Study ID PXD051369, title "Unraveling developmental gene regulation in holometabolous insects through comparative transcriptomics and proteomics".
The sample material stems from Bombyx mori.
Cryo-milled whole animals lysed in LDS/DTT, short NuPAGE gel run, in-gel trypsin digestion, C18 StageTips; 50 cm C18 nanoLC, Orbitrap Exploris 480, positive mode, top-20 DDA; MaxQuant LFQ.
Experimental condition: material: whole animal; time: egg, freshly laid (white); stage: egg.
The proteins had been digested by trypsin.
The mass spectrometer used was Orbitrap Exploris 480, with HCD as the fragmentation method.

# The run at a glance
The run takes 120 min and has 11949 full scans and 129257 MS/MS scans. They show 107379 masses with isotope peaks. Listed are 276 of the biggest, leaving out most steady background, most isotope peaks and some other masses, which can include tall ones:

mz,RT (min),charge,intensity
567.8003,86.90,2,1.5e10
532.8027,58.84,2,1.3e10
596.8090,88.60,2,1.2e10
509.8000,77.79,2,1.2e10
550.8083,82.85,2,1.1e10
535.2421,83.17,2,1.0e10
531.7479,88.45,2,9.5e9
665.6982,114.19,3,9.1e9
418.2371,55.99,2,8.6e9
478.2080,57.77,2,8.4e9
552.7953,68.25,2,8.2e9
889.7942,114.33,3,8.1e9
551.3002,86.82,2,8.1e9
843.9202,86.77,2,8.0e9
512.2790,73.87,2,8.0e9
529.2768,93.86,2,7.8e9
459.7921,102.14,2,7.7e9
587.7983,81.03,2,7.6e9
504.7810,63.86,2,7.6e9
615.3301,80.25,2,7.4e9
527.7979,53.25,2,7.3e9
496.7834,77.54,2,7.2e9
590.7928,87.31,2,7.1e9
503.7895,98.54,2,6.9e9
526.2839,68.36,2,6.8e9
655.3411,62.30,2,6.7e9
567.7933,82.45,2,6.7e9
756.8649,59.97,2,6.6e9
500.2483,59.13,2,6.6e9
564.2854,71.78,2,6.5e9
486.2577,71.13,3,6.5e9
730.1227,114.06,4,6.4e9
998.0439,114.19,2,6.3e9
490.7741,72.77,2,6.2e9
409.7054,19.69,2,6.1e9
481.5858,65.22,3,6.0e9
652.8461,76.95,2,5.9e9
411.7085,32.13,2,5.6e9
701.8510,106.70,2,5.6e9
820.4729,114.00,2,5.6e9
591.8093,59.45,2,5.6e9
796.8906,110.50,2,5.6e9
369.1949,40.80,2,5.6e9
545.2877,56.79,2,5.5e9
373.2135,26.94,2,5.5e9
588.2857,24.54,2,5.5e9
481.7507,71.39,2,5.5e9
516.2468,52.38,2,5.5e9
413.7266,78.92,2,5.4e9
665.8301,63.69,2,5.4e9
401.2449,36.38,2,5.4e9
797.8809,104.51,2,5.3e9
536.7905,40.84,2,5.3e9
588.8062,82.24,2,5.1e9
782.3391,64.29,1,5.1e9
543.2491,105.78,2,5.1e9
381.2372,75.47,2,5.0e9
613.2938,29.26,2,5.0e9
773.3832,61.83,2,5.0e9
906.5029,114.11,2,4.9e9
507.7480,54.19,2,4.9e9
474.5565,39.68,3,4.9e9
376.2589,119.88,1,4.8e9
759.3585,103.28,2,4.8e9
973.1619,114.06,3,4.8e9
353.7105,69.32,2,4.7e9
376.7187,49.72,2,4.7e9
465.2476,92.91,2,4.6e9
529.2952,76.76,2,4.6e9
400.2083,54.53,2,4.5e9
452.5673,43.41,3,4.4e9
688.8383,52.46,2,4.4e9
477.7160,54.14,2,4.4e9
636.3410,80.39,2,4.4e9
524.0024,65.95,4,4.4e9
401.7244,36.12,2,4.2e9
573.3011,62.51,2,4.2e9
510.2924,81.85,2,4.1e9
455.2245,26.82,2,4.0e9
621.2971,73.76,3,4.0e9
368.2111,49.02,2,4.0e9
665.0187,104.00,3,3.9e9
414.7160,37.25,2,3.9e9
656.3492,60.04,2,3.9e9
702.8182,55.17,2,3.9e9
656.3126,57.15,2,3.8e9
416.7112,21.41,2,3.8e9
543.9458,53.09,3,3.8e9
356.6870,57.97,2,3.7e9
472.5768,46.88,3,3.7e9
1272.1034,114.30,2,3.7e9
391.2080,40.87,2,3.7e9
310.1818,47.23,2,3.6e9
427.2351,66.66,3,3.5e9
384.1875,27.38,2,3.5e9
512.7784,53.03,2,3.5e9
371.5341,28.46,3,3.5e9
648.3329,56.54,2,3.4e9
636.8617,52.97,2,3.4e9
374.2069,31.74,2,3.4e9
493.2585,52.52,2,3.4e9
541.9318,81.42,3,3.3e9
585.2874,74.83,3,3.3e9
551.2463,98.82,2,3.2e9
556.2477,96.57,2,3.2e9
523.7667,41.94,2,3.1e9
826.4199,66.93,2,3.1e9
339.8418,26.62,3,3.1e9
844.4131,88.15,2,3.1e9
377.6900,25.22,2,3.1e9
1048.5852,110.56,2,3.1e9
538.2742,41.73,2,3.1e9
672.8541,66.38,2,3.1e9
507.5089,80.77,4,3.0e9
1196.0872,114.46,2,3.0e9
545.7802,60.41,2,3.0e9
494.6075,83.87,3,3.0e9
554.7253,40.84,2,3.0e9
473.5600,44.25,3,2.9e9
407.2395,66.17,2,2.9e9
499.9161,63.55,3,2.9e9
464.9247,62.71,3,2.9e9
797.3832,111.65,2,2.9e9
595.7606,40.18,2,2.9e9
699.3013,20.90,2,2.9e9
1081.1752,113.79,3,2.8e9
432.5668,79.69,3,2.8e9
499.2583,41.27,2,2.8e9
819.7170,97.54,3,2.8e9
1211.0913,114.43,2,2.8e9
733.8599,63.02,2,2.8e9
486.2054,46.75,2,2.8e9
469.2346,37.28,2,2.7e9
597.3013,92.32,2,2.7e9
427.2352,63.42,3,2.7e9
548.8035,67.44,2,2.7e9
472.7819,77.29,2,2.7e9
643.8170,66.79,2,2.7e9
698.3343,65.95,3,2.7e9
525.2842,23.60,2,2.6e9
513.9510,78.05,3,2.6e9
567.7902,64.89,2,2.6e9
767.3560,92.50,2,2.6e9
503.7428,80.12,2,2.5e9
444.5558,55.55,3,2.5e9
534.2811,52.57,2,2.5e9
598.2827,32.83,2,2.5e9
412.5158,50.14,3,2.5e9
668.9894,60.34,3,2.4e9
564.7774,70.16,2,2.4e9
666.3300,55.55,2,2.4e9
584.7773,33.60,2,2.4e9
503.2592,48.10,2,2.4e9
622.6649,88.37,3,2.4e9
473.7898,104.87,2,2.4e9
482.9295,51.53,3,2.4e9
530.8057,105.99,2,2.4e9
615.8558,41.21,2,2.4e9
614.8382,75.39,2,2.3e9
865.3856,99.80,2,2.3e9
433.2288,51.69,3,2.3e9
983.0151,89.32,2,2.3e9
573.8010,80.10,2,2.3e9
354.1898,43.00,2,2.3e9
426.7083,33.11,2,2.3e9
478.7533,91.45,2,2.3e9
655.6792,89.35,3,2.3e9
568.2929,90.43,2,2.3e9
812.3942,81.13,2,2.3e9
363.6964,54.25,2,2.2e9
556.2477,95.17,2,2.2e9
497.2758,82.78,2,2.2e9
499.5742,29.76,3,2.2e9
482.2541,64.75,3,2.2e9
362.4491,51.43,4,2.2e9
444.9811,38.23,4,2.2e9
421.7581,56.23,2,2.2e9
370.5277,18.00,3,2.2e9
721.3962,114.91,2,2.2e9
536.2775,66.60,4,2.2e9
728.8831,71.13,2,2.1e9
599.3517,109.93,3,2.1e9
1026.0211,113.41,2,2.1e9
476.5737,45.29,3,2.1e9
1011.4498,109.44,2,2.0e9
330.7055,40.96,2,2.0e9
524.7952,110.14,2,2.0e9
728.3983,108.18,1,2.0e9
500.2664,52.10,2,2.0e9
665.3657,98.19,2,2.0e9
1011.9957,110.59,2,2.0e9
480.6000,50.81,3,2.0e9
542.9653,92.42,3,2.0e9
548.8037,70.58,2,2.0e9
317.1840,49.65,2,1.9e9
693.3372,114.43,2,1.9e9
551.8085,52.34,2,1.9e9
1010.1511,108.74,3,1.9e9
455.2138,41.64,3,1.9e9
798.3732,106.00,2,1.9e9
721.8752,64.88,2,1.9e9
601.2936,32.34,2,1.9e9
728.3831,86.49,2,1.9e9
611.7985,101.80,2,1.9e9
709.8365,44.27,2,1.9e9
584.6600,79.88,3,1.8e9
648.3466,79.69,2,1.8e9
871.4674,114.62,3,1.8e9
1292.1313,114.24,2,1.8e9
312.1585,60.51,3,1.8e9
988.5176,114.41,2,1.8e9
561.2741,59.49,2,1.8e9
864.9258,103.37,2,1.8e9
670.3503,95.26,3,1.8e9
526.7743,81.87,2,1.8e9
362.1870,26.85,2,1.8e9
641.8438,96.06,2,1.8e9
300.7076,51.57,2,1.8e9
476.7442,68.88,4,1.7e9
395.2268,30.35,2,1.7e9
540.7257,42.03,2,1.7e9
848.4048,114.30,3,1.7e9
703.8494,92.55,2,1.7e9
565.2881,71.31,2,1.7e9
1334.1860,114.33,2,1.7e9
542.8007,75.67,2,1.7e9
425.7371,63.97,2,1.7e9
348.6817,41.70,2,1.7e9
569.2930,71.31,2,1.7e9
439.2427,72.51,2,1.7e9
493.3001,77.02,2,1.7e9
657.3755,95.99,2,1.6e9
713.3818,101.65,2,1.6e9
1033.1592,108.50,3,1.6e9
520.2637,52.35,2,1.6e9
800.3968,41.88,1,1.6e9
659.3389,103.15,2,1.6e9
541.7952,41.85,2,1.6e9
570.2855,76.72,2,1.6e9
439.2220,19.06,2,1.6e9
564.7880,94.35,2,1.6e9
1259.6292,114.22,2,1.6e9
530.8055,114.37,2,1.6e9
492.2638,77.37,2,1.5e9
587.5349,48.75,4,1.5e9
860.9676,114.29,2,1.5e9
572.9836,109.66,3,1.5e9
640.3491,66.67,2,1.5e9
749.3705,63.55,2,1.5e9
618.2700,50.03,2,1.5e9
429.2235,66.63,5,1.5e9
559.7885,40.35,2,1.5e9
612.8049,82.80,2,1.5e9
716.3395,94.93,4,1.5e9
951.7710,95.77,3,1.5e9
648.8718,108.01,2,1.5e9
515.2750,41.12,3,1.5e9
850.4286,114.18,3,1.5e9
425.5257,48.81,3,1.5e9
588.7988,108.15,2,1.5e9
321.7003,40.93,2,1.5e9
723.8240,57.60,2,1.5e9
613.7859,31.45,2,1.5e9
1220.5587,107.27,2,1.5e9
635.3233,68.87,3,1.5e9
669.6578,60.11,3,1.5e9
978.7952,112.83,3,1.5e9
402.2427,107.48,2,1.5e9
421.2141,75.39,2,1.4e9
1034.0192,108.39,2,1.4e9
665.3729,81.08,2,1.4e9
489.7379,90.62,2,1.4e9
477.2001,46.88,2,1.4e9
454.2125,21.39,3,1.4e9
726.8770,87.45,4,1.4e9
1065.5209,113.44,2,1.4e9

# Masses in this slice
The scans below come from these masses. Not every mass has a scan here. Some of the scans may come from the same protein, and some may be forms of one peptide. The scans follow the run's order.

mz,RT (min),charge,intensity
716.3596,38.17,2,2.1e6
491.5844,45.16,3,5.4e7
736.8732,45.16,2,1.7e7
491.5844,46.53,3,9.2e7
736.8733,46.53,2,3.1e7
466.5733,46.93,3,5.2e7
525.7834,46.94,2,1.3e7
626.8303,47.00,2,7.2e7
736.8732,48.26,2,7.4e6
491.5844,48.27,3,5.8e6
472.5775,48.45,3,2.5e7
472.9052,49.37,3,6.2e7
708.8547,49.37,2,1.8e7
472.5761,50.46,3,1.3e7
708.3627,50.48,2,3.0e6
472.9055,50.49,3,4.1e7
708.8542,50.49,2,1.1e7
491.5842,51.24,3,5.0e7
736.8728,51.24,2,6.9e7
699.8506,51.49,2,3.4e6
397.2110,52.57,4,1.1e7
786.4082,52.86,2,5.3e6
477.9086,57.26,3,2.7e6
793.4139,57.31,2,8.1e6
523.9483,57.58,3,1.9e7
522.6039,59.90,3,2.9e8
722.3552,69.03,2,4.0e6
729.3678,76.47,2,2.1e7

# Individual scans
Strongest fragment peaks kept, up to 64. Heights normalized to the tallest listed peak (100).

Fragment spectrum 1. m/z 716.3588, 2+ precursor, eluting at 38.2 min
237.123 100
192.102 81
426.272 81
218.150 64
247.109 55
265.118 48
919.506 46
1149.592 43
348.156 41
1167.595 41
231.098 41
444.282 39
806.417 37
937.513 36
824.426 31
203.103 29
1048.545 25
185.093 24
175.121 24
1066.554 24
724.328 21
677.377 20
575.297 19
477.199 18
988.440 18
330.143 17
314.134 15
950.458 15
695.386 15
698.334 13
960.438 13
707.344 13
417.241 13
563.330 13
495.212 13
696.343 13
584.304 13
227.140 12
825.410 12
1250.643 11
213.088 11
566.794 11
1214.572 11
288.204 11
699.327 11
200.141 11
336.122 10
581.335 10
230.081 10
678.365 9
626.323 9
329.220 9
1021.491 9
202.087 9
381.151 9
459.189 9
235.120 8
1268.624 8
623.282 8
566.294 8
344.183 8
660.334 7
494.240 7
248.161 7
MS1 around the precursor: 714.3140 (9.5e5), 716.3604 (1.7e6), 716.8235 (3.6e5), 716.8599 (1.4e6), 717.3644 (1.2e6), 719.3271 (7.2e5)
Proposed peptide: YTTELENHP[Oxidation]LAK [75%]
Fragment assignments:
int(TT-H2O)	185.09
y2-H2O	200.14
int(TT)	203.10
int(TE-H2O)	213.09
y2	218.15
int(P[Oxidation]L)	227.14
int(TE)	231.10
a2	237.12
b2-H2O	247.11
b2	265.12
int(TEL)	344.18
b3-H2O	348.16
int(ENH)	381.15
y4-H2O	426.27
y4	444.28
b4-H2O	477.20
int(LENH)	494.24
b4	495.21
y10-H2O 2+	575.30
y5	581.34
y10 2+	584.30
y11-NH3 2+	626.32
y6-NH3	678.37
y6	695.39
y7-H2O	806.42
y7	824.43
y8-H2O	919.51
y8	937.51
a8	960.44
b8	988.44
y9-H2O	1048.55
y9	1066.55
y10-H2O	1149.59
y10	1167.60
b10	1214.57
y11-H2O	1250.64

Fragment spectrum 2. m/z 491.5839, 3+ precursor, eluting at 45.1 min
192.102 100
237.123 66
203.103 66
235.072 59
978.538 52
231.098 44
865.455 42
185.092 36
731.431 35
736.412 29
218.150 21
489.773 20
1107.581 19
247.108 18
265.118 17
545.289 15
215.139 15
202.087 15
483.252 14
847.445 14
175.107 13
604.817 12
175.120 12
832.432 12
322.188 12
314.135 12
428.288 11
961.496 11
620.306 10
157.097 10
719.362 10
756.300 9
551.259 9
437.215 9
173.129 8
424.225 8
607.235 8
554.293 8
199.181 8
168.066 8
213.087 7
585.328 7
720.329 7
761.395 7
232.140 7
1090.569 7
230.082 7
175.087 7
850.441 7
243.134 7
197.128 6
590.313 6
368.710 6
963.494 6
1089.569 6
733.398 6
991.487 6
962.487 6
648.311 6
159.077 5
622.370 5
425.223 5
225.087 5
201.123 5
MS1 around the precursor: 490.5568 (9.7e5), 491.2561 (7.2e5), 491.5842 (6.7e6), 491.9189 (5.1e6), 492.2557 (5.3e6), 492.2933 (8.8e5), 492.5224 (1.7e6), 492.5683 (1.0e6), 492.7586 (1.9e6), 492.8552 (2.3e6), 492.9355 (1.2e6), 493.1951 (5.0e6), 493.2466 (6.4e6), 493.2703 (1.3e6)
Proposed peptide: YTTELENH[Carbamidomethyl]PLAK [90%]
Fragment assignments:
y2-NH3	201.12
y2	218.15
a2	237.12
b2-H2O	247.11
b2	265.12
y6 2+	368.71
y7-H2O 2+	424.23
y4	428.29
y8 2+	489.77
y9-H2O 2+	545.29
int(LENH[Carbamidomethyl])	551.26
y9 2+	554.29
y10 2+	604.82
y5	622.37
y6	736.41
y7-H2O	847.45
y7	865.46
y8	978.54
y9-H2O	1089.57
y9-H2O isotope	1090.57
y9	1107.58

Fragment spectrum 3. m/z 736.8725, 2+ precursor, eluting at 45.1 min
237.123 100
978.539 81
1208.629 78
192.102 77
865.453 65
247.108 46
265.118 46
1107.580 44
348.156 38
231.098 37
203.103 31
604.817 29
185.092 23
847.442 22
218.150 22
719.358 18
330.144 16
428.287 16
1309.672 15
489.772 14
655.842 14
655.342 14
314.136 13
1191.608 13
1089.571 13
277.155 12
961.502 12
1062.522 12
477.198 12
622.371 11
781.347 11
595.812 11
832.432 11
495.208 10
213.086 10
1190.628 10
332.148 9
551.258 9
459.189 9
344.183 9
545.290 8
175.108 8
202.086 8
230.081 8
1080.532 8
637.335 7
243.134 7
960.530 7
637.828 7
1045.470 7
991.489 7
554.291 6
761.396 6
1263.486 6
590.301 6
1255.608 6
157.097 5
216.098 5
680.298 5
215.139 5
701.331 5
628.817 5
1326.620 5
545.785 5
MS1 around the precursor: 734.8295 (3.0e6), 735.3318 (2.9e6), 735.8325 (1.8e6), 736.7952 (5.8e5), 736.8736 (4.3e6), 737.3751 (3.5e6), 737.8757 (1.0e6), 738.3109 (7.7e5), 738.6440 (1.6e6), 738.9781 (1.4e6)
The same neutral mass as scan 2, in a different charge state and at about the same time. Shared peaks include scan 2's y4, y5, y7, y8, y8 2+, y9, y9 2+ and y10 2+.
Proposed peptide: YTTELENH[Carbamidomethyl]PLAK [75%]
Fragment assignments:
int(TT-CO)	175.11
int(TT-H2O)	185.09
int(TT)	203.10
int(TE-H2O)	213.09
int(EL-CO)	215.14
y2	218.15
int(TE)	231.10
a2	237.12
int(EL)	243.13
b2-H2O	247.11
b2	265.12
int(TTE-H2O)	314.14
int(TTE)	332.15
int(TEL)	344.18
b3-H2O	348.16
y4	428.29
b4-H2O	477.20
y8 2+	489.77
b4	495.21
y9-H2O 2+	545.29
y9-NH3 2+	545.79
int(LENH[Carbamidomethyl])	551.26
y9 2+	554.29
y10-H2O 2+	595.81
y10 2+	604.82
y5	622.37
y11 2+	655.34
y11 2+ isotope	655.84
y7-H2O	847.44
y7	865.45
y8-H2O	960.53
y8-NH3	961.50
y8	978.54
y9-H2O	1089.57
y9	1107.58
y10-H2O	1190.63
y10-NH3	1191.61
y10	1208.63
y11	1309.67

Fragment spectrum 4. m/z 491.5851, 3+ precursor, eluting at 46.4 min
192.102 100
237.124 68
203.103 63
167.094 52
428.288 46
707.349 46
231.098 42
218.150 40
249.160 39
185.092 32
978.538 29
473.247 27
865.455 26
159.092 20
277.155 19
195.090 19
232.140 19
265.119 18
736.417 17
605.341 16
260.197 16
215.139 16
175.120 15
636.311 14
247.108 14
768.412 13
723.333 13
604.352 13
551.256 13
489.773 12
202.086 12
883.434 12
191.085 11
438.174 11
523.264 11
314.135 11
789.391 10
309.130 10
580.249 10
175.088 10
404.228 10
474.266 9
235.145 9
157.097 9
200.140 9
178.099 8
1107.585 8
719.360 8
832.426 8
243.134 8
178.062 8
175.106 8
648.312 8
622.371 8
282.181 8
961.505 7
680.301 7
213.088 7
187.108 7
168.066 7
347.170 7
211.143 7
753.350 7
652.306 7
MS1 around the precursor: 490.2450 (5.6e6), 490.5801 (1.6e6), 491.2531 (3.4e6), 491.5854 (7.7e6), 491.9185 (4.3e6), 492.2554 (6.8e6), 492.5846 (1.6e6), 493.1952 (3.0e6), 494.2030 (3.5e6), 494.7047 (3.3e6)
The same precursor as scan 2. The peaks in common include scan 2's y2, y4, y5, y6, y7, y8, y8 2+ and y9.
Proposed peptide: YTTELENH[Carbamidomethyl]PLAK [90%]
Fragment assignments:
y2-H2O	200.14
y2	218.15
a2	237.12
b2-H2O	247.11
b2	265.12
int(PLA)	282.18
y4	428.29
int(ENH[Carbamidomethyl])	438.17
y8 2+	489.77
int(LENH[Carbamidomethyl])	551.26
y5-NH3	605.34
y5	622.37
y6	736.42
y7	865.46
y8-NH3	961.51
y8	978.54
y9	1107.59

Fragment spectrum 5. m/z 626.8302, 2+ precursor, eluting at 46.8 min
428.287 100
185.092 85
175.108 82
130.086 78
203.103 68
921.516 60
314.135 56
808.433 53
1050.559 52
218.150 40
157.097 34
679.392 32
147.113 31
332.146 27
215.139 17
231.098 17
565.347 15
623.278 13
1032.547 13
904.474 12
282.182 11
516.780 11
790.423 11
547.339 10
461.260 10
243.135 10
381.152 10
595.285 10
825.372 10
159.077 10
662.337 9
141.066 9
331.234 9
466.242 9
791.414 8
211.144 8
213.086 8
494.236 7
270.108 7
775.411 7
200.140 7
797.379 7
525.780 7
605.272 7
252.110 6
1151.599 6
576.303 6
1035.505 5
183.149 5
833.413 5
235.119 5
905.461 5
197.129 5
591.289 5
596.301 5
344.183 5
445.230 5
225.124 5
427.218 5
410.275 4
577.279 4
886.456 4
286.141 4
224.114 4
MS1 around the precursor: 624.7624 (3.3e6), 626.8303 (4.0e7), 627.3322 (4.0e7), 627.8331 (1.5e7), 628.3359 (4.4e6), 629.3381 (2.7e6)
Proposed peptide: TTELENHPLAK [99%]
Fragment assignments:
y1-NH3	130.09
y1	147.11
a2	175.11
int(PL-CO)	183.15
b2-H2O	185.09
y2-H2O	200.14
b2	203.10
int(PL)	211.14
int(TE-H2O)	213.09
int(EL-CO)	215.14
y2	218.15
int(NH-CO)	224.11
int(EL-H2O)	225.12
int(TE)	231.10
int(HP)	235.12
int(EL)	243.14
int(NH)	252.11
int(PLA)	282.18
b3-H2O	314.14
y3	331.23
b3	332.15
int(TEL)	344.18
int(ENH)	381.15
y4-H2O	410.28
b4-H2O	427.22
y4	428.29
b4	445.23
y8 2+	461.26
int(LENH)	494.24
y9-H2O 2+	516.78
y9 2+	525.78
y5	565.35
y10 2+	576.30
y6	679.39
y7-H2O	790.42
y7-NH3	791.41
a7	797.38
y7	808.43
b7	825.37
y8	921.52
y9-H2O	1032.55
b9	1035.51
y9	1050.56
y10	1151.60

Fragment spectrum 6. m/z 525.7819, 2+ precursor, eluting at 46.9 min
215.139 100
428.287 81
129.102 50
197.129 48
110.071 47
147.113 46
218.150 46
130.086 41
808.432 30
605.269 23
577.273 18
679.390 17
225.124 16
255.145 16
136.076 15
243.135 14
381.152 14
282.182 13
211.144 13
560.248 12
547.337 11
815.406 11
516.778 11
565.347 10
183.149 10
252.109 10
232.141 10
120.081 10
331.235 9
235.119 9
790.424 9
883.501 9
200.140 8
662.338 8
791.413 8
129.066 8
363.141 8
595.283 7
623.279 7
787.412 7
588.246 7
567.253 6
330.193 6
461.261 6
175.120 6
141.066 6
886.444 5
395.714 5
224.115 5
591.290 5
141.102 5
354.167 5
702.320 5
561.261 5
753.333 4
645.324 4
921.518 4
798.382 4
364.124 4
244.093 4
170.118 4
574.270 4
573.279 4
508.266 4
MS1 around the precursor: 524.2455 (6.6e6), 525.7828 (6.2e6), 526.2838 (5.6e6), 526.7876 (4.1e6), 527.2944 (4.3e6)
Compared with scan 5, this peptide measures about 202.10 Da lighter. Recurring here: that scan's y2, y3, y4, y5, y6, y7, y8 and y8 2+. Shifted by that mass: scan 5's b4 to 243.14 (b2 here), b7 to 623.28 (b5 here).
Proposed peptide: ELENHPLAK [99%]
Fragment assignments:
immonium H	110.07
y1-H2O	129.10
y1-NH3	130.09
y1	147.11
int(PL-CO)	183.15
y2-H2O	200.14
int(PL)	211.14
a2	215.14
y2	218.15
int(NH-CO)	224.12
b2-H2O	225.12
int(HP)	235.12
b2	243.14
int(EN)	244.09
int(NH)	252.11
int(PLA)	282.18
y3	331.24
b3-H2O	354.17
int(ENH-H2O)	363.14
int(ENH)	381.15
y7-H2O 2+	395.71
y4	428.29
y8 2+	461.26
p-H2O 2+	516.78
y5	565.35
a5	595.28
b5-H2O	605.27
b5	623.28
y6	679.39
b6-H2O	702.32
y7-H2O	790.42
y7-NH3	791.41
y7	808.43
b7-H2O	815.41
b8-H2O	886.44
y8	921.52

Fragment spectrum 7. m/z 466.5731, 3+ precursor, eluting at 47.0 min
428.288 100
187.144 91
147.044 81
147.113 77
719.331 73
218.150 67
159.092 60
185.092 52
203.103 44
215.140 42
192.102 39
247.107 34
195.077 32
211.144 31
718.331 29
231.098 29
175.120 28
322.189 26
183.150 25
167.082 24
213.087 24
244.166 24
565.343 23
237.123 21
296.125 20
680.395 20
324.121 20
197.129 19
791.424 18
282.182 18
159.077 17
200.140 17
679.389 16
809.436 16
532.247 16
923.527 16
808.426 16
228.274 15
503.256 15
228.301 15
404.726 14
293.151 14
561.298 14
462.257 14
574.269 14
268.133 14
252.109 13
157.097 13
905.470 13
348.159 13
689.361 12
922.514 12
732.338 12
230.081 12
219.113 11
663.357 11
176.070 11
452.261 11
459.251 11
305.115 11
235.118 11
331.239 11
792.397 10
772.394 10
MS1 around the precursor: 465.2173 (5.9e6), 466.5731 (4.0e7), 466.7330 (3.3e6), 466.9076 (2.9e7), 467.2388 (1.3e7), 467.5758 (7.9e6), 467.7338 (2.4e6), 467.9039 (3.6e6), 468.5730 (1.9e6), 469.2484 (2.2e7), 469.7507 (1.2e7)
Against scan 5, this peptide measures about 145.05 Da heavier. Recurring here: that scan's y1, y2, y3, y4, y5, y6 and y7. Moved by the same mass: scan 5's b2 to 348.16 (b3 here).
Proposed peptide: YT[Dehydrated]TELENHPLAK [55%]; else YTTE[Dehydrated]LENHPLAK [15%]; else YTT[Dehydrated]ELENHPLAK [10%]
Fragment assignments, assuming the first:
y1	147.11
y2-H2O	200.14
y2	218.15
a2	219.11
b2	247.11
int(PLA)	282.18
y3	331.24
b3	348.16
y7 2+	404.73
y4	428.29
y8-H2O 2+	452.26
y5	565.34
y6	679.39
b6	719.33
y7	808.43
y7 isotope	809.44

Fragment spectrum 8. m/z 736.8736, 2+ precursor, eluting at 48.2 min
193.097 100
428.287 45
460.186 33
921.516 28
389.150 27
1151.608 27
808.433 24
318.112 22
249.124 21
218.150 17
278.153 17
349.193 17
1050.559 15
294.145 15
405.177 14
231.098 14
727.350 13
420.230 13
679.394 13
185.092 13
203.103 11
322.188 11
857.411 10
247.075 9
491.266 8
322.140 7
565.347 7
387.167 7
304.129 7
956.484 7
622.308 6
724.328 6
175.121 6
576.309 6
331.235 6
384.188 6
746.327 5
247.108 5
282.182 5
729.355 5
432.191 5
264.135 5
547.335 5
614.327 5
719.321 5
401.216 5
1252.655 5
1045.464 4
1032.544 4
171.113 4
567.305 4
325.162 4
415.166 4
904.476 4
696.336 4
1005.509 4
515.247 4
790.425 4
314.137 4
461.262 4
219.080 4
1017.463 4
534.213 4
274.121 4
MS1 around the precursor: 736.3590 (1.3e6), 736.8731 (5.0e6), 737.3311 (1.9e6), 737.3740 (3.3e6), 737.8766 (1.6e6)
Against scan 5, the neutral mass is about 220.09 Da heavier. Shared peaks include that scan's y5, y6, y7, y8, y8 2+, y9, y10 and y10 2+. Moved by the same mass: scan 5's b7 to 1045.46 (b8 here).
Proposed peptide: [Carbamidomethyl]-YTTELENHPLAK [85%]
Fragment assignments:
int(TT-H2O)	185.09
a1	193.10
int(TT)	203.10
y2	218.15
int(TE)	231.10
int(PLA)	282.18
a2	294.15
b2-H2O	304.13
b2	322.14
y3	331.24
b3-H2O	405.18
y4	428.29
y8 2+	461.26
y5	565.35
y10-H2O 2+	567.31
y10 2+	576.31
y6	679.39
y7-H2O	790.43
y7	808.43
y8	921.52
a8	1017.46
y9-H2O	1032.54
b8	1045.46
y9	1050.56
y10	1151.61
y11	1252.66

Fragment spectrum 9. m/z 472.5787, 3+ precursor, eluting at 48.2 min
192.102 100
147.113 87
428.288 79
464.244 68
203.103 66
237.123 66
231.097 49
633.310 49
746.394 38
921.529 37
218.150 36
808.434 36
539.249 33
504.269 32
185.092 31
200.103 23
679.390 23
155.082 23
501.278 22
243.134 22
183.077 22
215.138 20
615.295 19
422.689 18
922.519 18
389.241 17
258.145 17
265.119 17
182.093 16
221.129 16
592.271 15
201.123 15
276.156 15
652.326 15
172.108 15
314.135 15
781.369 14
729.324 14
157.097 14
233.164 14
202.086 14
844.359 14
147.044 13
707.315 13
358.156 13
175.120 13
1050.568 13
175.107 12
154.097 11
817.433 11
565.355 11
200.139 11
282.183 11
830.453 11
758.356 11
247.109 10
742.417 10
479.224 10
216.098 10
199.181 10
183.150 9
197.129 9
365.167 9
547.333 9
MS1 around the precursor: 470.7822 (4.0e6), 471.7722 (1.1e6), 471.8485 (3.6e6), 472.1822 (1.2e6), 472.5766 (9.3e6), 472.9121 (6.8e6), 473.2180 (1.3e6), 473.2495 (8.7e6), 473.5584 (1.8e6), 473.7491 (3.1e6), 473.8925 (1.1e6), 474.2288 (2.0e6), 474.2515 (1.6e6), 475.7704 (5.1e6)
Compared with scan 2, this peptide measures about 57.02 Da lighter. The peaks in common include scan 2's b2, y2 and y4. Shifted by that mass: scan 2's y6 to 679.39, y7 to 808.43, y9 to 1050.57.
Proposed peptide: YTTELENHPLAK [99%]
Fragment assignments:
y1	147.11
y2-H2O	200.14
y2-NH3	201.12
y2	218.15
a2	237.12
b2-H2O	247.11
b2	265.12
int(PLA)	282.18
y4	428.29
y6	679.39
y7	808.43
y9	1050.57

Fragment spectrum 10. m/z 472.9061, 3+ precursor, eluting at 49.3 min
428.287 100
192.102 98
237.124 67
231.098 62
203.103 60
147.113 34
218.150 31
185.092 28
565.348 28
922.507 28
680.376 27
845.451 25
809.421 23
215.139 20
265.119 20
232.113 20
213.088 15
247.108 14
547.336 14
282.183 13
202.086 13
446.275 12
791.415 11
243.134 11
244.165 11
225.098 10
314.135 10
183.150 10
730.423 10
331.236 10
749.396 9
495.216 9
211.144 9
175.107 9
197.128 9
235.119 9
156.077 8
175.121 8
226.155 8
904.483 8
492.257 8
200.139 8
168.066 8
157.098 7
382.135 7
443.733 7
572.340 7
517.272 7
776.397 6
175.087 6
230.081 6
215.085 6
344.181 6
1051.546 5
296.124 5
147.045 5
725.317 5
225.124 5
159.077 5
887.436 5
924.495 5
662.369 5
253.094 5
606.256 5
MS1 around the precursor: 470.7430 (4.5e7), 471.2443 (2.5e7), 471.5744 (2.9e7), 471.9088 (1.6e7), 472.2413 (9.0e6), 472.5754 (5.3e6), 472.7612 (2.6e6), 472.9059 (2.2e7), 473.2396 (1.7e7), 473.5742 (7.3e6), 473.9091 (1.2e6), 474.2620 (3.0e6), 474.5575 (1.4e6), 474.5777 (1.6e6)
Compared with scan 9, this peptide measures about 0.98 Da heavier. Recurring here: that scan's b2, y1, y2 and y4. Shifted by that mass: that scan's y6 to 680.38, y7 to 809.42, y9 to 1051.55.
Proposed peptide: YTTELEN[Deamidated]HPLAK [99%]
Fragment assignments:
y1	147.11
y2-H2O	200.14
y2	218.15
a2	237.12
b2-H2O	247.11
b2	265.12
int(PLA)	282.18
y3	331.24
int(TEL)	344.18
int(EN[Deamidated]H)	382.14
y4	428.29
b4	495.22
y9-H2O 2+	517.27
y5	565.35
y6	680.38
y7-H2O	791.42
y7	809.42
y8-H2O	904.48
y8	922.51
y9	1051.55

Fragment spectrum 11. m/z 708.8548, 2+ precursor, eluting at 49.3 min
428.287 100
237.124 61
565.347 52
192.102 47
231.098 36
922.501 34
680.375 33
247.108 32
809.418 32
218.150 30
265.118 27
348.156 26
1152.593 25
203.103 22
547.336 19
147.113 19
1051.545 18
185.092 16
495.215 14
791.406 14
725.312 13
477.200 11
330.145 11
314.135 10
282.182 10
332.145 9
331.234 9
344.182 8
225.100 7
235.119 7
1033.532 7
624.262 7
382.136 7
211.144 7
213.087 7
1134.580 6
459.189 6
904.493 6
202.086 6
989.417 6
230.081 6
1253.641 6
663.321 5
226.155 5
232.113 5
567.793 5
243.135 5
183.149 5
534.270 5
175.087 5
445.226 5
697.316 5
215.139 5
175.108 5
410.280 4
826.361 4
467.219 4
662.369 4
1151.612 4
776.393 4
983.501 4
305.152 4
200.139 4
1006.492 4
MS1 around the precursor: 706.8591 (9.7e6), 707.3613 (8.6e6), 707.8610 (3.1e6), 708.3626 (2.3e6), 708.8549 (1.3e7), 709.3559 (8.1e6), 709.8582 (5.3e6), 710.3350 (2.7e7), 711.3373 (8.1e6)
The same neutral mass as scan 10, at another charge and at about the same time. Shared peaks include that scan's y2, y3, y4, y5, y6, y7, y8 and y9.
Proposed peptide: YTTELEN[Deamidated]HPLAK [99%]
Fragment assignments:
y1	147.11
int(TT-CO)	175.11
int(PL-CO)	183.15
int(TT-H2O)	185.09
y2-H2O	200.14
int(TT)	203.10
int(PL)	211.14
int(TE-H2O)	213.09
int(EL-CO)	215.14
y2	218.15
int(TE)	231.10
int(HP)	235.12
a2	237.12
int(EL)	243.14
b2-H2O	247.11
b2	265.12
int(PLA)	282.18
int(TTE-H2O)	314.14
y3	331.23
int(TTE)	332.15
int(TEL)	344.18
b3-H2O	348.16
int(EN[Deamidated]H)	382.14
y4-H2O	410.28
y4	428.29
b4-H2O	477.20
b4	495.22
y5	565.35
y10-H2O 2+	567.79
y6	680.38
y7-H2O	791.41
y7	809.42
y8-H2O	904.49
y8	922.50
b8	989.42
y9-H2O	1033.53
y9	1051.55
y10-H2O	1134.58
y10	1152.59
y11	1253.64

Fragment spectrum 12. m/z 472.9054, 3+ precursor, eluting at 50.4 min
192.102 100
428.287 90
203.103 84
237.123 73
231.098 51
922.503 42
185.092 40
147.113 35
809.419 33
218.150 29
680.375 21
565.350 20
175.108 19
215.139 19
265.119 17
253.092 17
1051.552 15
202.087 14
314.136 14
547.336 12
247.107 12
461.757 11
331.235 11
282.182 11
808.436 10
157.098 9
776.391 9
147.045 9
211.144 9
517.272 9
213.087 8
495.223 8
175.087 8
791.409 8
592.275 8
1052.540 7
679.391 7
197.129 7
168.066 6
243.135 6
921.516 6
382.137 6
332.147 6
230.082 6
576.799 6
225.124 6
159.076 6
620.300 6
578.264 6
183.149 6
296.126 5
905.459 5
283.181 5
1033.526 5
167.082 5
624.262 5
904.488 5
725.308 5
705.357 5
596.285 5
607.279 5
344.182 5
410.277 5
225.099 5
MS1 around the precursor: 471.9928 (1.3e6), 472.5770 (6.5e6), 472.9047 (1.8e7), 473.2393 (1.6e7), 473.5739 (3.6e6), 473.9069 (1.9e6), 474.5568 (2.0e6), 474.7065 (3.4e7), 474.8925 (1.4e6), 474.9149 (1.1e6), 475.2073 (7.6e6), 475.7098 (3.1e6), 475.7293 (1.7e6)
Same neutral mass as scan 11, in a different charge state. Shared peaks include that scan's y2, y3, y4, y5, y6, y7, y8 and y9.
Proposed peptide: YTTELEN[Deamidated]HPLAK [98%]
Fragment assignments:
y1	147.11
int(TT-CO)	175.11
int(PL-CO)	183.15
int(TT-H2O)	185.09
int(TT)	203.10
int(PL)	211.14
int(TE-H2O)	213.09
int(EL-CO)	215.14
y2	218.15
int(N[Deamidated]H-CO)	225.10
int(EL-H2O)	225.12
int(TE)	231.10
a2	237.12
int(EL)	243.14
b2-H2O	247.11
int(N[Deamidated]H)	253.09
b2	265.12
int(PLA)	282.18
y5 2+	283.18
int(TTE-H2O)	314.14
y3	331.24
int(TTE)	332.15
int(TEL)	344.18
int(EN[Deamidated]H)	382.14
y4-H2O	410.28
y4	428.29
y8 2+	461.76
b8 2+	495.22
y9-H2O 2+	517.27
y5	565.35
y10 2+	576.80
y6	680.38
y7-H2O	791.41
y7	809.42
y8-H2O	904.49
y8-NH3	905.46
y8	922.50
y9-H2O	1033.53
y9	1051.55

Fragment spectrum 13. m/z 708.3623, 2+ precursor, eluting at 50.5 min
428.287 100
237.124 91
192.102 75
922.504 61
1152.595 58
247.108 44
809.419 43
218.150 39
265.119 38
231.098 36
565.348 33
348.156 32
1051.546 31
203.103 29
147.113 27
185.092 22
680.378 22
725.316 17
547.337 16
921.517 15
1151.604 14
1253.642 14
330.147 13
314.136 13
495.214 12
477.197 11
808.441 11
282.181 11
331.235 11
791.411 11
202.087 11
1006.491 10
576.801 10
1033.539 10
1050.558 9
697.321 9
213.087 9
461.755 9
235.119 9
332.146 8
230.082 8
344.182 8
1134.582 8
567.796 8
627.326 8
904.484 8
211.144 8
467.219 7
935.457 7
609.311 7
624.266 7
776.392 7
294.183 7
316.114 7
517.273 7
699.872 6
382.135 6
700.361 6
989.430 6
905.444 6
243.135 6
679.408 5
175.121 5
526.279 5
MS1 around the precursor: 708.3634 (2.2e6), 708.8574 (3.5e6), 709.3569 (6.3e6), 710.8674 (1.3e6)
The same neutral mass as scan 9, in a different charge state, but 2 min later. The peaks in common include that scan's b2, y1, y2, y4 and y9.
Proposed peptide: YTTELENHPLAK [99%]
Fragment assignments:
y1	147.11
int(TT-H2O)	185.09
int(TT)	203.10
int(PL)	211.14
int(TE-H2O)	213.09
y2	218.15
int(TE)	231.10
int(HP)	235.12
a2	237.12
int(EL)	243.14
b2-H2O	247.11
b2	265.12
int(PLA)	282.18
int(TTE-H2O)	314.14
y3	331.24
int(TTE)	332.15
int(TEL)	344.18
b3-H2O	348.16
y4	428.29
b4-H2O	477.20
b4	495.21
y9-NH3 2+	517.27
y5	565.35
y10-NH3 2+	567.80
y7-NH3	791.41
y8-NH3	904.48
y8	921.52
y9-NH3	1033.54
y9	1050.56
y10-NH3	1134.58
y10	1151.60

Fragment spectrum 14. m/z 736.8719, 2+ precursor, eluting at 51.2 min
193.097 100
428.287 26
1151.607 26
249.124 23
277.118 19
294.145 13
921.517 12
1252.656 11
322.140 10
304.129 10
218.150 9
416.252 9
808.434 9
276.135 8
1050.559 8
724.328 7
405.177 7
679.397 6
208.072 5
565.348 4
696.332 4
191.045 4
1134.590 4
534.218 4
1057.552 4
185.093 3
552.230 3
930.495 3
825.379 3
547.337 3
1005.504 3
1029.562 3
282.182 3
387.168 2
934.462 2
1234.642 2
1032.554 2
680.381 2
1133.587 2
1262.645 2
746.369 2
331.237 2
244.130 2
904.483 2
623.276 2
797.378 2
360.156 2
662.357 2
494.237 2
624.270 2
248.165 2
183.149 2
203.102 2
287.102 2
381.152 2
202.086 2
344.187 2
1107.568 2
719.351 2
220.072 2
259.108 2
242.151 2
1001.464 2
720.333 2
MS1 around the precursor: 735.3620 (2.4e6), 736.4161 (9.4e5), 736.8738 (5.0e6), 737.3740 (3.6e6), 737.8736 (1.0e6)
Same precursor as scan 8, but 3 min later. Recurring here: scan 8's y4, y5, y6, y7, y8, y9, y10 and y11.
Proposed peptide: [Carbamidomethyl]-YTTELENHPLAK [85%]
Fragment assignments:
int(TT-H2O)	185.09
a1	193.10
int(TT)	203.10
y2	218.15
int(PLA)	282.18
a2	294.15
b2-H2O	304.13
b2	322.14
y3	331.24
int(ENH)	381.15
b3-H2O	405.18
y4	428.29
int(LENH)	494.24
b4-H2O	534.22
b4	552.23
y5	565.35
y6-NH3	662.36
y6	679.40
y7	808.43
y8-NH3	904.48
y8	921.52
y9-H2O	1032.55
y9	1050.56
y10-H2O	1133.59
y10-NH3	1134.59
y10	1151.61
y11-H2O	1234.64
y11	1252.66

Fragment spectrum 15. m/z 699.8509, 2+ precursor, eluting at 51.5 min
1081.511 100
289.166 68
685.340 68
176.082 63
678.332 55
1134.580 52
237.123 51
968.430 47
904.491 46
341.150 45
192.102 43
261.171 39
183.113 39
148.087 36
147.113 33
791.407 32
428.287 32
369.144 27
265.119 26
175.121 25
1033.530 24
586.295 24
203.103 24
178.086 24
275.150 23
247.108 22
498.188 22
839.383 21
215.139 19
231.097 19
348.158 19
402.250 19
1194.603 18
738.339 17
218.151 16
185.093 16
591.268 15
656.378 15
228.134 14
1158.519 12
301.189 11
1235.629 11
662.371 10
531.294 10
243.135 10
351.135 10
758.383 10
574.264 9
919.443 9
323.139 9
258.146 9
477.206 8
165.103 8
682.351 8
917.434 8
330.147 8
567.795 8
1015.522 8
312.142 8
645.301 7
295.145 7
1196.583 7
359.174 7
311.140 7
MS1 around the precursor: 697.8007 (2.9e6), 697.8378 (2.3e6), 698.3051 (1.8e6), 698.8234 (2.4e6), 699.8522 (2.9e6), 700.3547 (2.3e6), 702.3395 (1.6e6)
Relative to scan 13, this peptide measures about 17.02 Da lighter. Recurring here: that scan's b2, y1, y2 and y4. Shifted by that mass: scan 13's y8 to 904.49, y9 to 1033.53, y10 to 1134.58.
Proposed peptide: YTTELEN[Ammonia-loss]HPLAK [70%]
Fragment assignments:
y1	147.11
y2	218.15
a2	237.12
b2-H2O	247.11
b2	265.12
b3-H2O	348.16
y4	428.29
y10 2+	567.80
y7	791.41
y8	904.49
y9-H2O	1015.52
y9	1033.53
y10	1134.58
y11	1235.63

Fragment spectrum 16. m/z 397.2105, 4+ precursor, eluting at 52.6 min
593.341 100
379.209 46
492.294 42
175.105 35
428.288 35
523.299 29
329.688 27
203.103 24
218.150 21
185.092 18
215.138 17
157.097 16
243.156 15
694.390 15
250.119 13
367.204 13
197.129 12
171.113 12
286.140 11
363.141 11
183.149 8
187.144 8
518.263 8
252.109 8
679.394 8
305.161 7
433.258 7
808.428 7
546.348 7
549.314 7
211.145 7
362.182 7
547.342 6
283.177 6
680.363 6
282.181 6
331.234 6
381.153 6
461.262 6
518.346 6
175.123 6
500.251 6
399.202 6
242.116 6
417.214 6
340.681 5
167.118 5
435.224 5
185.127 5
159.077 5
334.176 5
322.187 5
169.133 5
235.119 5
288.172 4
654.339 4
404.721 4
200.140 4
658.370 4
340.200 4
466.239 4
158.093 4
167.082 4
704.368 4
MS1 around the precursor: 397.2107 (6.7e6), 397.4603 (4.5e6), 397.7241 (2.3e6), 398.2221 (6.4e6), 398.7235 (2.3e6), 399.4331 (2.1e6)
Compared with scan 8, the neutral mass is about 113.08 Da heavier. Recurring here: scan 8's y2, y3, y4, y6, y7 and y8 2+. Moved by the same mass: scan 8's b2 to 435.22 (b3 here).
Proposed peptide: [Acetyl]-KYTTELENHPLAK [75%]; else K[Acetyl]YTTELENHPLAK [10%]
Fragment assignments, assuming the first:
b2-NH3 2+	159.08
b1	171.11
y2-H2O	200.14
y2	218.15
y5 2+	283.18
y3	331.23
b2	334.18
y6 2+	340.20
y7 2+	404.72
b3-H2O	417.21
y4	428.29
b3	435.22
y8 2+	461.26
b4-H2O	518.26
y6	679.39
y7	808.43

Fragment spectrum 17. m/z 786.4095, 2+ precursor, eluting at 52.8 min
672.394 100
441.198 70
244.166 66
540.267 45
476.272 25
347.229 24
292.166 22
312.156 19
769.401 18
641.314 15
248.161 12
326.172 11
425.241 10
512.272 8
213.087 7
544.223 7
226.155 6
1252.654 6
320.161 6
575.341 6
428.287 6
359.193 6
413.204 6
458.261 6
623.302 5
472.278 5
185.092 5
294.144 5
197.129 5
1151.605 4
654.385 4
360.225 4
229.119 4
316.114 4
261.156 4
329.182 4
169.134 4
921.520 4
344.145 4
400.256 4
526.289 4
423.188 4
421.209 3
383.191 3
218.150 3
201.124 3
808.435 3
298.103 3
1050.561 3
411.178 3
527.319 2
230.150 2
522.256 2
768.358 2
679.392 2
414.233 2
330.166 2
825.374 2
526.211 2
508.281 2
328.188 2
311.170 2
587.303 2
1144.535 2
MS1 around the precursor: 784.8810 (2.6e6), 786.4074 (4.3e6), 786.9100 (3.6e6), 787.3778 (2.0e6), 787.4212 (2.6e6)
Proposed peptide: K[Formyl]YTTELENHPLAK [40%]
Fragment assignments:
y2-NH3	201.12
y2	218.15
a2	292.17
b2	320.16
b3	421.21
y4	428.29
b4	522.26
y6	679.39
y7	808.44
y8	921.52
y9	1050.56
b9	1144.54
y10	1151.61
y11	1252.65

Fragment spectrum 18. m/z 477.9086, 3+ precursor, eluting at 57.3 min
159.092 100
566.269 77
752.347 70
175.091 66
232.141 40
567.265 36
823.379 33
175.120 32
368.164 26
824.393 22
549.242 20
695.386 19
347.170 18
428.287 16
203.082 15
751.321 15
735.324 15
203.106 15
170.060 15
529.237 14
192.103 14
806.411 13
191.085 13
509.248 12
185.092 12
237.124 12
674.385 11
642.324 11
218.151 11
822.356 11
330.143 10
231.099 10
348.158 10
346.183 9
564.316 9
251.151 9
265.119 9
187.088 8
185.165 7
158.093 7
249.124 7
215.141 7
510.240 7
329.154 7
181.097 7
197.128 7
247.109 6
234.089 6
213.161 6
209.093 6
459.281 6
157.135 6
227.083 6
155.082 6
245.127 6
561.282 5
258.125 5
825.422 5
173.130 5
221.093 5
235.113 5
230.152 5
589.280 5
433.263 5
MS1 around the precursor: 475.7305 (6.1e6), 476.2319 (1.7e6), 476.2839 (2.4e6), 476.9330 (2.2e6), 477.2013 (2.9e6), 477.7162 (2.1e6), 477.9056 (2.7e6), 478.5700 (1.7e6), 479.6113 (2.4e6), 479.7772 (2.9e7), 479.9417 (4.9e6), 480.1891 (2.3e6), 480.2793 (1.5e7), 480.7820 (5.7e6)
Proposed peptide: YTTELENH[Oxidation]PLAK [40%]
Fragment assignments:
y2	218.15
a2	237.12
b2-H2O	247.11
b2	265.12
b3-H2O	348.16
y4	428.29
y5-NH3	564.32
y6	695.39
y7-H2O	806.41

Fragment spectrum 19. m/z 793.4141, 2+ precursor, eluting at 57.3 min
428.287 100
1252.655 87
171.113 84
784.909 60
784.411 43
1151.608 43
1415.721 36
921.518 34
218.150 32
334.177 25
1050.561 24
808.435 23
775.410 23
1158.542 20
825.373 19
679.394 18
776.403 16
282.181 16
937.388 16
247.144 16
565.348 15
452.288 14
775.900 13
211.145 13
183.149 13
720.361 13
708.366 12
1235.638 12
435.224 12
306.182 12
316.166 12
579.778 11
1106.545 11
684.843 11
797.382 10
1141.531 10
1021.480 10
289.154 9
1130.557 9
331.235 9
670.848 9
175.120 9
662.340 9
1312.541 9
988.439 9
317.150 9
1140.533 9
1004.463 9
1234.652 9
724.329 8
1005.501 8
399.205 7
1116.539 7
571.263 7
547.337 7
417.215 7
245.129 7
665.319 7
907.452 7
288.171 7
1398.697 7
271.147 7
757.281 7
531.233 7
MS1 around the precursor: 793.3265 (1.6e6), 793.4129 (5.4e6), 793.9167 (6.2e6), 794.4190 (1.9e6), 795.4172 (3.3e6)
Relative to scan 8, this peptide measures about 113.08 Da heavier. Shared peaks include that scan's y4, y5, y6, y7, y8, y9, y10 and y11. Moved by the same mass: scan 8's b2 to 435.22 (b3 here), b8 to 1158.54 (b9 here).
Proposed peptide: [Acetyl]-KYTTELENHPLAK [90%]
Fragment assignments:
b1	171.11
int(PL-CO)	183.15
int(PL)	211.15
y2	218.15
int(PLA)	282.18
a2	306.18
b2-H2O	316.17
b2-NH3	317.15
y3	331.24
b2	334.18
b3-H2O	417.22
y4	428.29
b3	435.22
y5	565.35
b9-NH3 2+	571.26
b9 2+	579.78
b5	665.32
y6	679.39
b11 2+	684.84
y12 2+	708.37
b12 2+	720.36
p-H2O 2+	784.41
p-NH3 2+	784.91
y7	808.44
b7	907.45
y8	921.52
b8-NH3	1004.46
b8	1021.48
y9	1050.56
a9	1130.56
b9-H2O	1140.53
b9-NH3	1141.53
y10	1151.61
b9	1158.54
y11-H2O	1234.65
y11-NH3	1235.64
y11	1252.66
y12-NH3	1398.70
y12	1415.72

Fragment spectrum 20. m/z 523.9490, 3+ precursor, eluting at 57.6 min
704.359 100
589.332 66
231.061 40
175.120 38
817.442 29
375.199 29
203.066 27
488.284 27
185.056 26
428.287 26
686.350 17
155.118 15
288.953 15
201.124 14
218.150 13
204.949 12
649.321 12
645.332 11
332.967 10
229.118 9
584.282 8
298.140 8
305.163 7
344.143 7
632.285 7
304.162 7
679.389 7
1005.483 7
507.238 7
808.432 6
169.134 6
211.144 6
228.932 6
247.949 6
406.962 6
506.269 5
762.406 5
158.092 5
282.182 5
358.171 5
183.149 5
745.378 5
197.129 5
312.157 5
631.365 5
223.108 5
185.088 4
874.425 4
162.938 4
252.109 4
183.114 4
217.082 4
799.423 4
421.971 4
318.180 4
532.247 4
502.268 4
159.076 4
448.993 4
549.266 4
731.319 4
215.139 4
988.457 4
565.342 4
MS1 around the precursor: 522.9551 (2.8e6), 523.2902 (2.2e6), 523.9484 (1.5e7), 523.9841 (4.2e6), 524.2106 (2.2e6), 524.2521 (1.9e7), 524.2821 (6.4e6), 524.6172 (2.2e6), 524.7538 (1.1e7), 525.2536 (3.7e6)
Compared with scan 19, this peptide measures about 15.99 Da lighter. The peaks in common include that scan's y2, y4, y5, y6 and y7. Shifted by that mass: that scan's b2 to 318.18, b5 to 649.32, b8 to 1005.48.
Proposed peptide: [Delta:H(2)C(2)]-KYTTELENHPLAK [85%]
Fragment assignments:
b1	155.12
y2-NH3	201.12
y2	218.15
b2	318.18
y4	428.29
b4-H2O	502.27
y5	565.34
b5-NH3	632.29
b5	649.32
y6	679.39
b6-NH3	745.38
b6	762.41
y7	808.43
b7-NH3	874.43
b8-NH3	988.46
b8	1005.48

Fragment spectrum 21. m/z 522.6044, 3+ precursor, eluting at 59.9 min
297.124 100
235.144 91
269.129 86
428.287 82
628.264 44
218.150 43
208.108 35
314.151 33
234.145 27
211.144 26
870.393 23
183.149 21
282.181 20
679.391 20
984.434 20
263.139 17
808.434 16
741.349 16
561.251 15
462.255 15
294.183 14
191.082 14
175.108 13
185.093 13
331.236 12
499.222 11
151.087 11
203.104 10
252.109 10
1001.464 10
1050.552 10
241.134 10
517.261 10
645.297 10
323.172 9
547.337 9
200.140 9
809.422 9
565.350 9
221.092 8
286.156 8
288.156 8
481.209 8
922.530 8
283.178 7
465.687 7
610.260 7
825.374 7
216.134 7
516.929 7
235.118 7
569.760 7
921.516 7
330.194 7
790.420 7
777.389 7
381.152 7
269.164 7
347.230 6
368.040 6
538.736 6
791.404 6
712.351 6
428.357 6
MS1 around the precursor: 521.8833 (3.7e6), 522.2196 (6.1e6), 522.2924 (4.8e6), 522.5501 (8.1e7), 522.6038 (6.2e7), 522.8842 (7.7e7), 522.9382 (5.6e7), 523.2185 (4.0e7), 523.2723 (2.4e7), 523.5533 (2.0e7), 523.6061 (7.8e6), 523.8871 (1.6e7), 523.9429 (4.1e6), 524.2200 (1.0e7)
Proposed peptide: no peptide assigned

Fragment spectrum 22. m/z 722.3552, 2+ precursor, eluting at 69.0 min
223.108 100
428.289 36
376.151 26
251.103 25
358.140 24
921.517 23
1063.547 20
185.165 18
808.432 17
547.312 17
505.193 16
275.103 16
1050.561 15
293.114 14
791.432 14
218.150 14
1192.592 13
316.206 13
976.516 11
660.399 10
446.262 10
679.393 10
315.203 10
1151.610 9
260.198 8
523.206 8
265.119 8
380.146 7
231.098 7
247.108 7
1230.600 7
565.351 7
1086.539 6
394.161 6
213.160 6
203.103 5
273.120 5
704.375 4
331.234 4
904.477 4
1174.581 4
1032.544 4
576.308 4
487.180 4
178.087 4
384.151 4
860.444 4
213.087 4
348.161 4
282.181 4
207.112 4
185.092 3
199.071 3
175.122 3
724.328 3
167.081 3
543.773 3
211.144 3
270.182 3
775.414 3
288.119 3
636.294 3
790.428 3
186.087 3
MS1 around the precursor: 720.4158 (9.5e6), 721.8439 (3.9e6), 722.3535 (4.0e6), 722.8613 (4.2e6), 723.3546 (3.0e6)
Relative to scan 9, this peptide measures about 27.98 Da heavier. Shared peaks include scan 9's y2, y4, y6, y7 and y9.
Proposed peptide: [Formyl]-YTTELENHPLAK [85%]; else YT[Formyl]TELENHPLAK [5%]
Fragment assignments, assuming the first:
y2	218.15
a2	265.12
b2-H2O	275.10
int(PLA)	282.18
b2	293.11
y3	331.23
b3-H2O	376.15
b3	394.16
y4	428.29
b4-H2O	505.19
b4	523.21
y5	565.35
y10 2+	576.31
b5	636.29
y6	679.39
y7-H2O	790.43
y7	808.43
y8	921.52
y9-H2O	1032.54
y9	1050.56
y10	1151.61

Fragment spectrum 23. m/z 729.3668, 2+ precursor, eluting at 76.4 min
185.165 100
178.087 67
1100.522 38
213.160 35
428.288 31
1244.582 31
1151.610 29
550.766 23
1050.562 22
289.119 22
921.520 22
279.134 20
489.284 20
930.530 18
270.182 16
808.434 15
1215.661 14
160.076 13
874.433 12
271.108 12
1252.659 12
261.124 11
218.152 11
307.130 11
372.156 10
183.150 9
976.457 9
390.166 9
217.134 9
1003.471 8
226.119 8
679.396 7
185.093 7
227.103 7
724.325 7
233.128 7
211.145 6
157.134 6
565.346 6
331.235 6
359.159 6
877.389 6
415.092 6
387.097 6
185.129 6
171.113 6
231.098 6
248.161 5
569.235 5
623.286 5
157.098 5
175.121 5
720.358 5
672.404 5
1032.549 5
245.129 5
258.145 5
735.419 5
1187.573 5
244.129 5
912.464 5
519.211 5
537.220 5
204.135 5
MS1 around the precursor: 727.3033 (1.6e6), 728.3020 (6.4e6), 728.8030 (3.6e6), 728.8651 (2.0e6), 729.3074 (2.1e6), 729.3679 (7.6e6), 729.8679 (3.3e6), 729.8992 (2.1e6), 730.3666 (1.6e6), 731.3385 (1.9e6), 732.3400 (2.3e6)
Against scan 14, the neutral mass is about 15.01 Da lighter. Shared peaks include that scan's y4, y5, y6, y7, y8, y9, y10 and y11. Moved by the same mass: scan 14's b2 to 307.13, b4 to 537.22.
Proposed peptide: [Acetyl]-YTTELENHPLAK [85%]
Fragment assignments:
a1	178.09
y2	218.15
a2	279.13
b2-H2O	289.12
b2	307.13
y3	331.24
b3-H2O	390.17
y4	428.29
b4-H2O	519.21
b4	537.22
y5	565.35
y6	679.40
p-H2O 2+	720.36
y7	808.43
y8	921.52
y9-H2O	1032.55
y9	1050.56
y10	1151.61
y11	1252.66

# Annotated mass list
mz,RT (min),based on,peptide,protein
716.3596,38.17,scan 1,YTTELENHP[Oxidation]LAK (uncertain),"VG, if the peptide is right"
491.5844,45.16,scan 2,YTTELENH[Carbamidomethyl]PLAK,VG
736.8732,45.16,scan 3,YTTELENH[Carbamidomethyl]PLAK (uncertain),"VG, if the peptide is right"
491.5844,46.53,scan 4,YTTELENH[Carbamidomethyl]PLAK,VG
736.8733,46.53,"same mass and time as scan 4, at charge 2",YTTELENH[Carbamidomethyl]PLAK,VG
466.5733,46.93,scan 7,YT[Dehydrated]TELENHPLAK (site uncertain),VG
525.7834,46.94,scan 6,ELENHPLAK,VG
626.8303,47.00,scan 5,TTELENHPLAK,VG
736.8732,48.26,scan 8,[Carbamidomethyl]-YTTELENHPLAK,VG
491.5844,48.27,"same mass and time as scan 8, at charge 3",[Carbamidomethyl]-YTTELENHPLAK,VG
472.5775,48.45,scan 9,YTTELENHPLAK,VG
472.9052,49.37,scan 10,YTTELEN[Deamidated]HPLAK,VG
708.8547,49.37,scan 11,YTTELEN[Deamidated]HPLAK,VG
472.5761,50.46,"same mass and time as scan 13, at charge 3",YTTELENHPLAK,VG
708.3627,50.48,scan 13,YTTELENHPLAK,VG
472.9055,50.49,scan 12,YTTELEN[Deamidated]HPLAK,VG
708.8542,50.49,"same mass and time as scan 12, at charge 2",YTTELEN[Deamidated]HPLAK,VG
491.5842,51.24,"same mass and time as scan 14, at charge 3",[Carbamidomethyl]-YTTELENHPLAK,VG
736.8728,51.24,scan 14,[Carbamidomethyl]-YTTELENHPLAK,VG
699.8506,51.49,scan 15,YTTELEN[Ammonia-loss]HPLAK (uncertain),"VG, if the peptide is right"
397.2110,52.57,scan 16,[Acetyl]-KYTTELENHPLAK (site uncertain),VG
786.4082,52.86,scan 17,K[Formyl]YTTELENHPLAK (only a guess),"VG, if the peptide is right"
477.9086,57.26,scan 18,YTTELENH[Oxidation]PLAK (only a guess),"VG, if the peptide is right"
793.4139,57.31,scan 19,[Acetyl]-KYTTELENHPLAK,VG
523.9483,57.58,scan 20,[Delta:H(2)C(2)]-KYTTELENHPLAK,VG
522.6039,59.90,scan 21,not assigned,-
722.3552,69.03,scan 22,[Formyl]-YTTELENHPLAK (site uncertain),VG
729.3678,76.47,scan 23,[Acetyl]-YTTELENHPLAK,VG

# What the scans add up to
- Scans 2, 4, 5, 6, 7, 8, 9, 10, 11, 12, 13, 14, 16, 19, 20, 22 and 23: 4 peptides of Vitellogenin (VG, Q27309). These scans cover residues 1301-1313 of its 1782 residues. Scans 1, 3, 15, 17 and 18 may belong here too.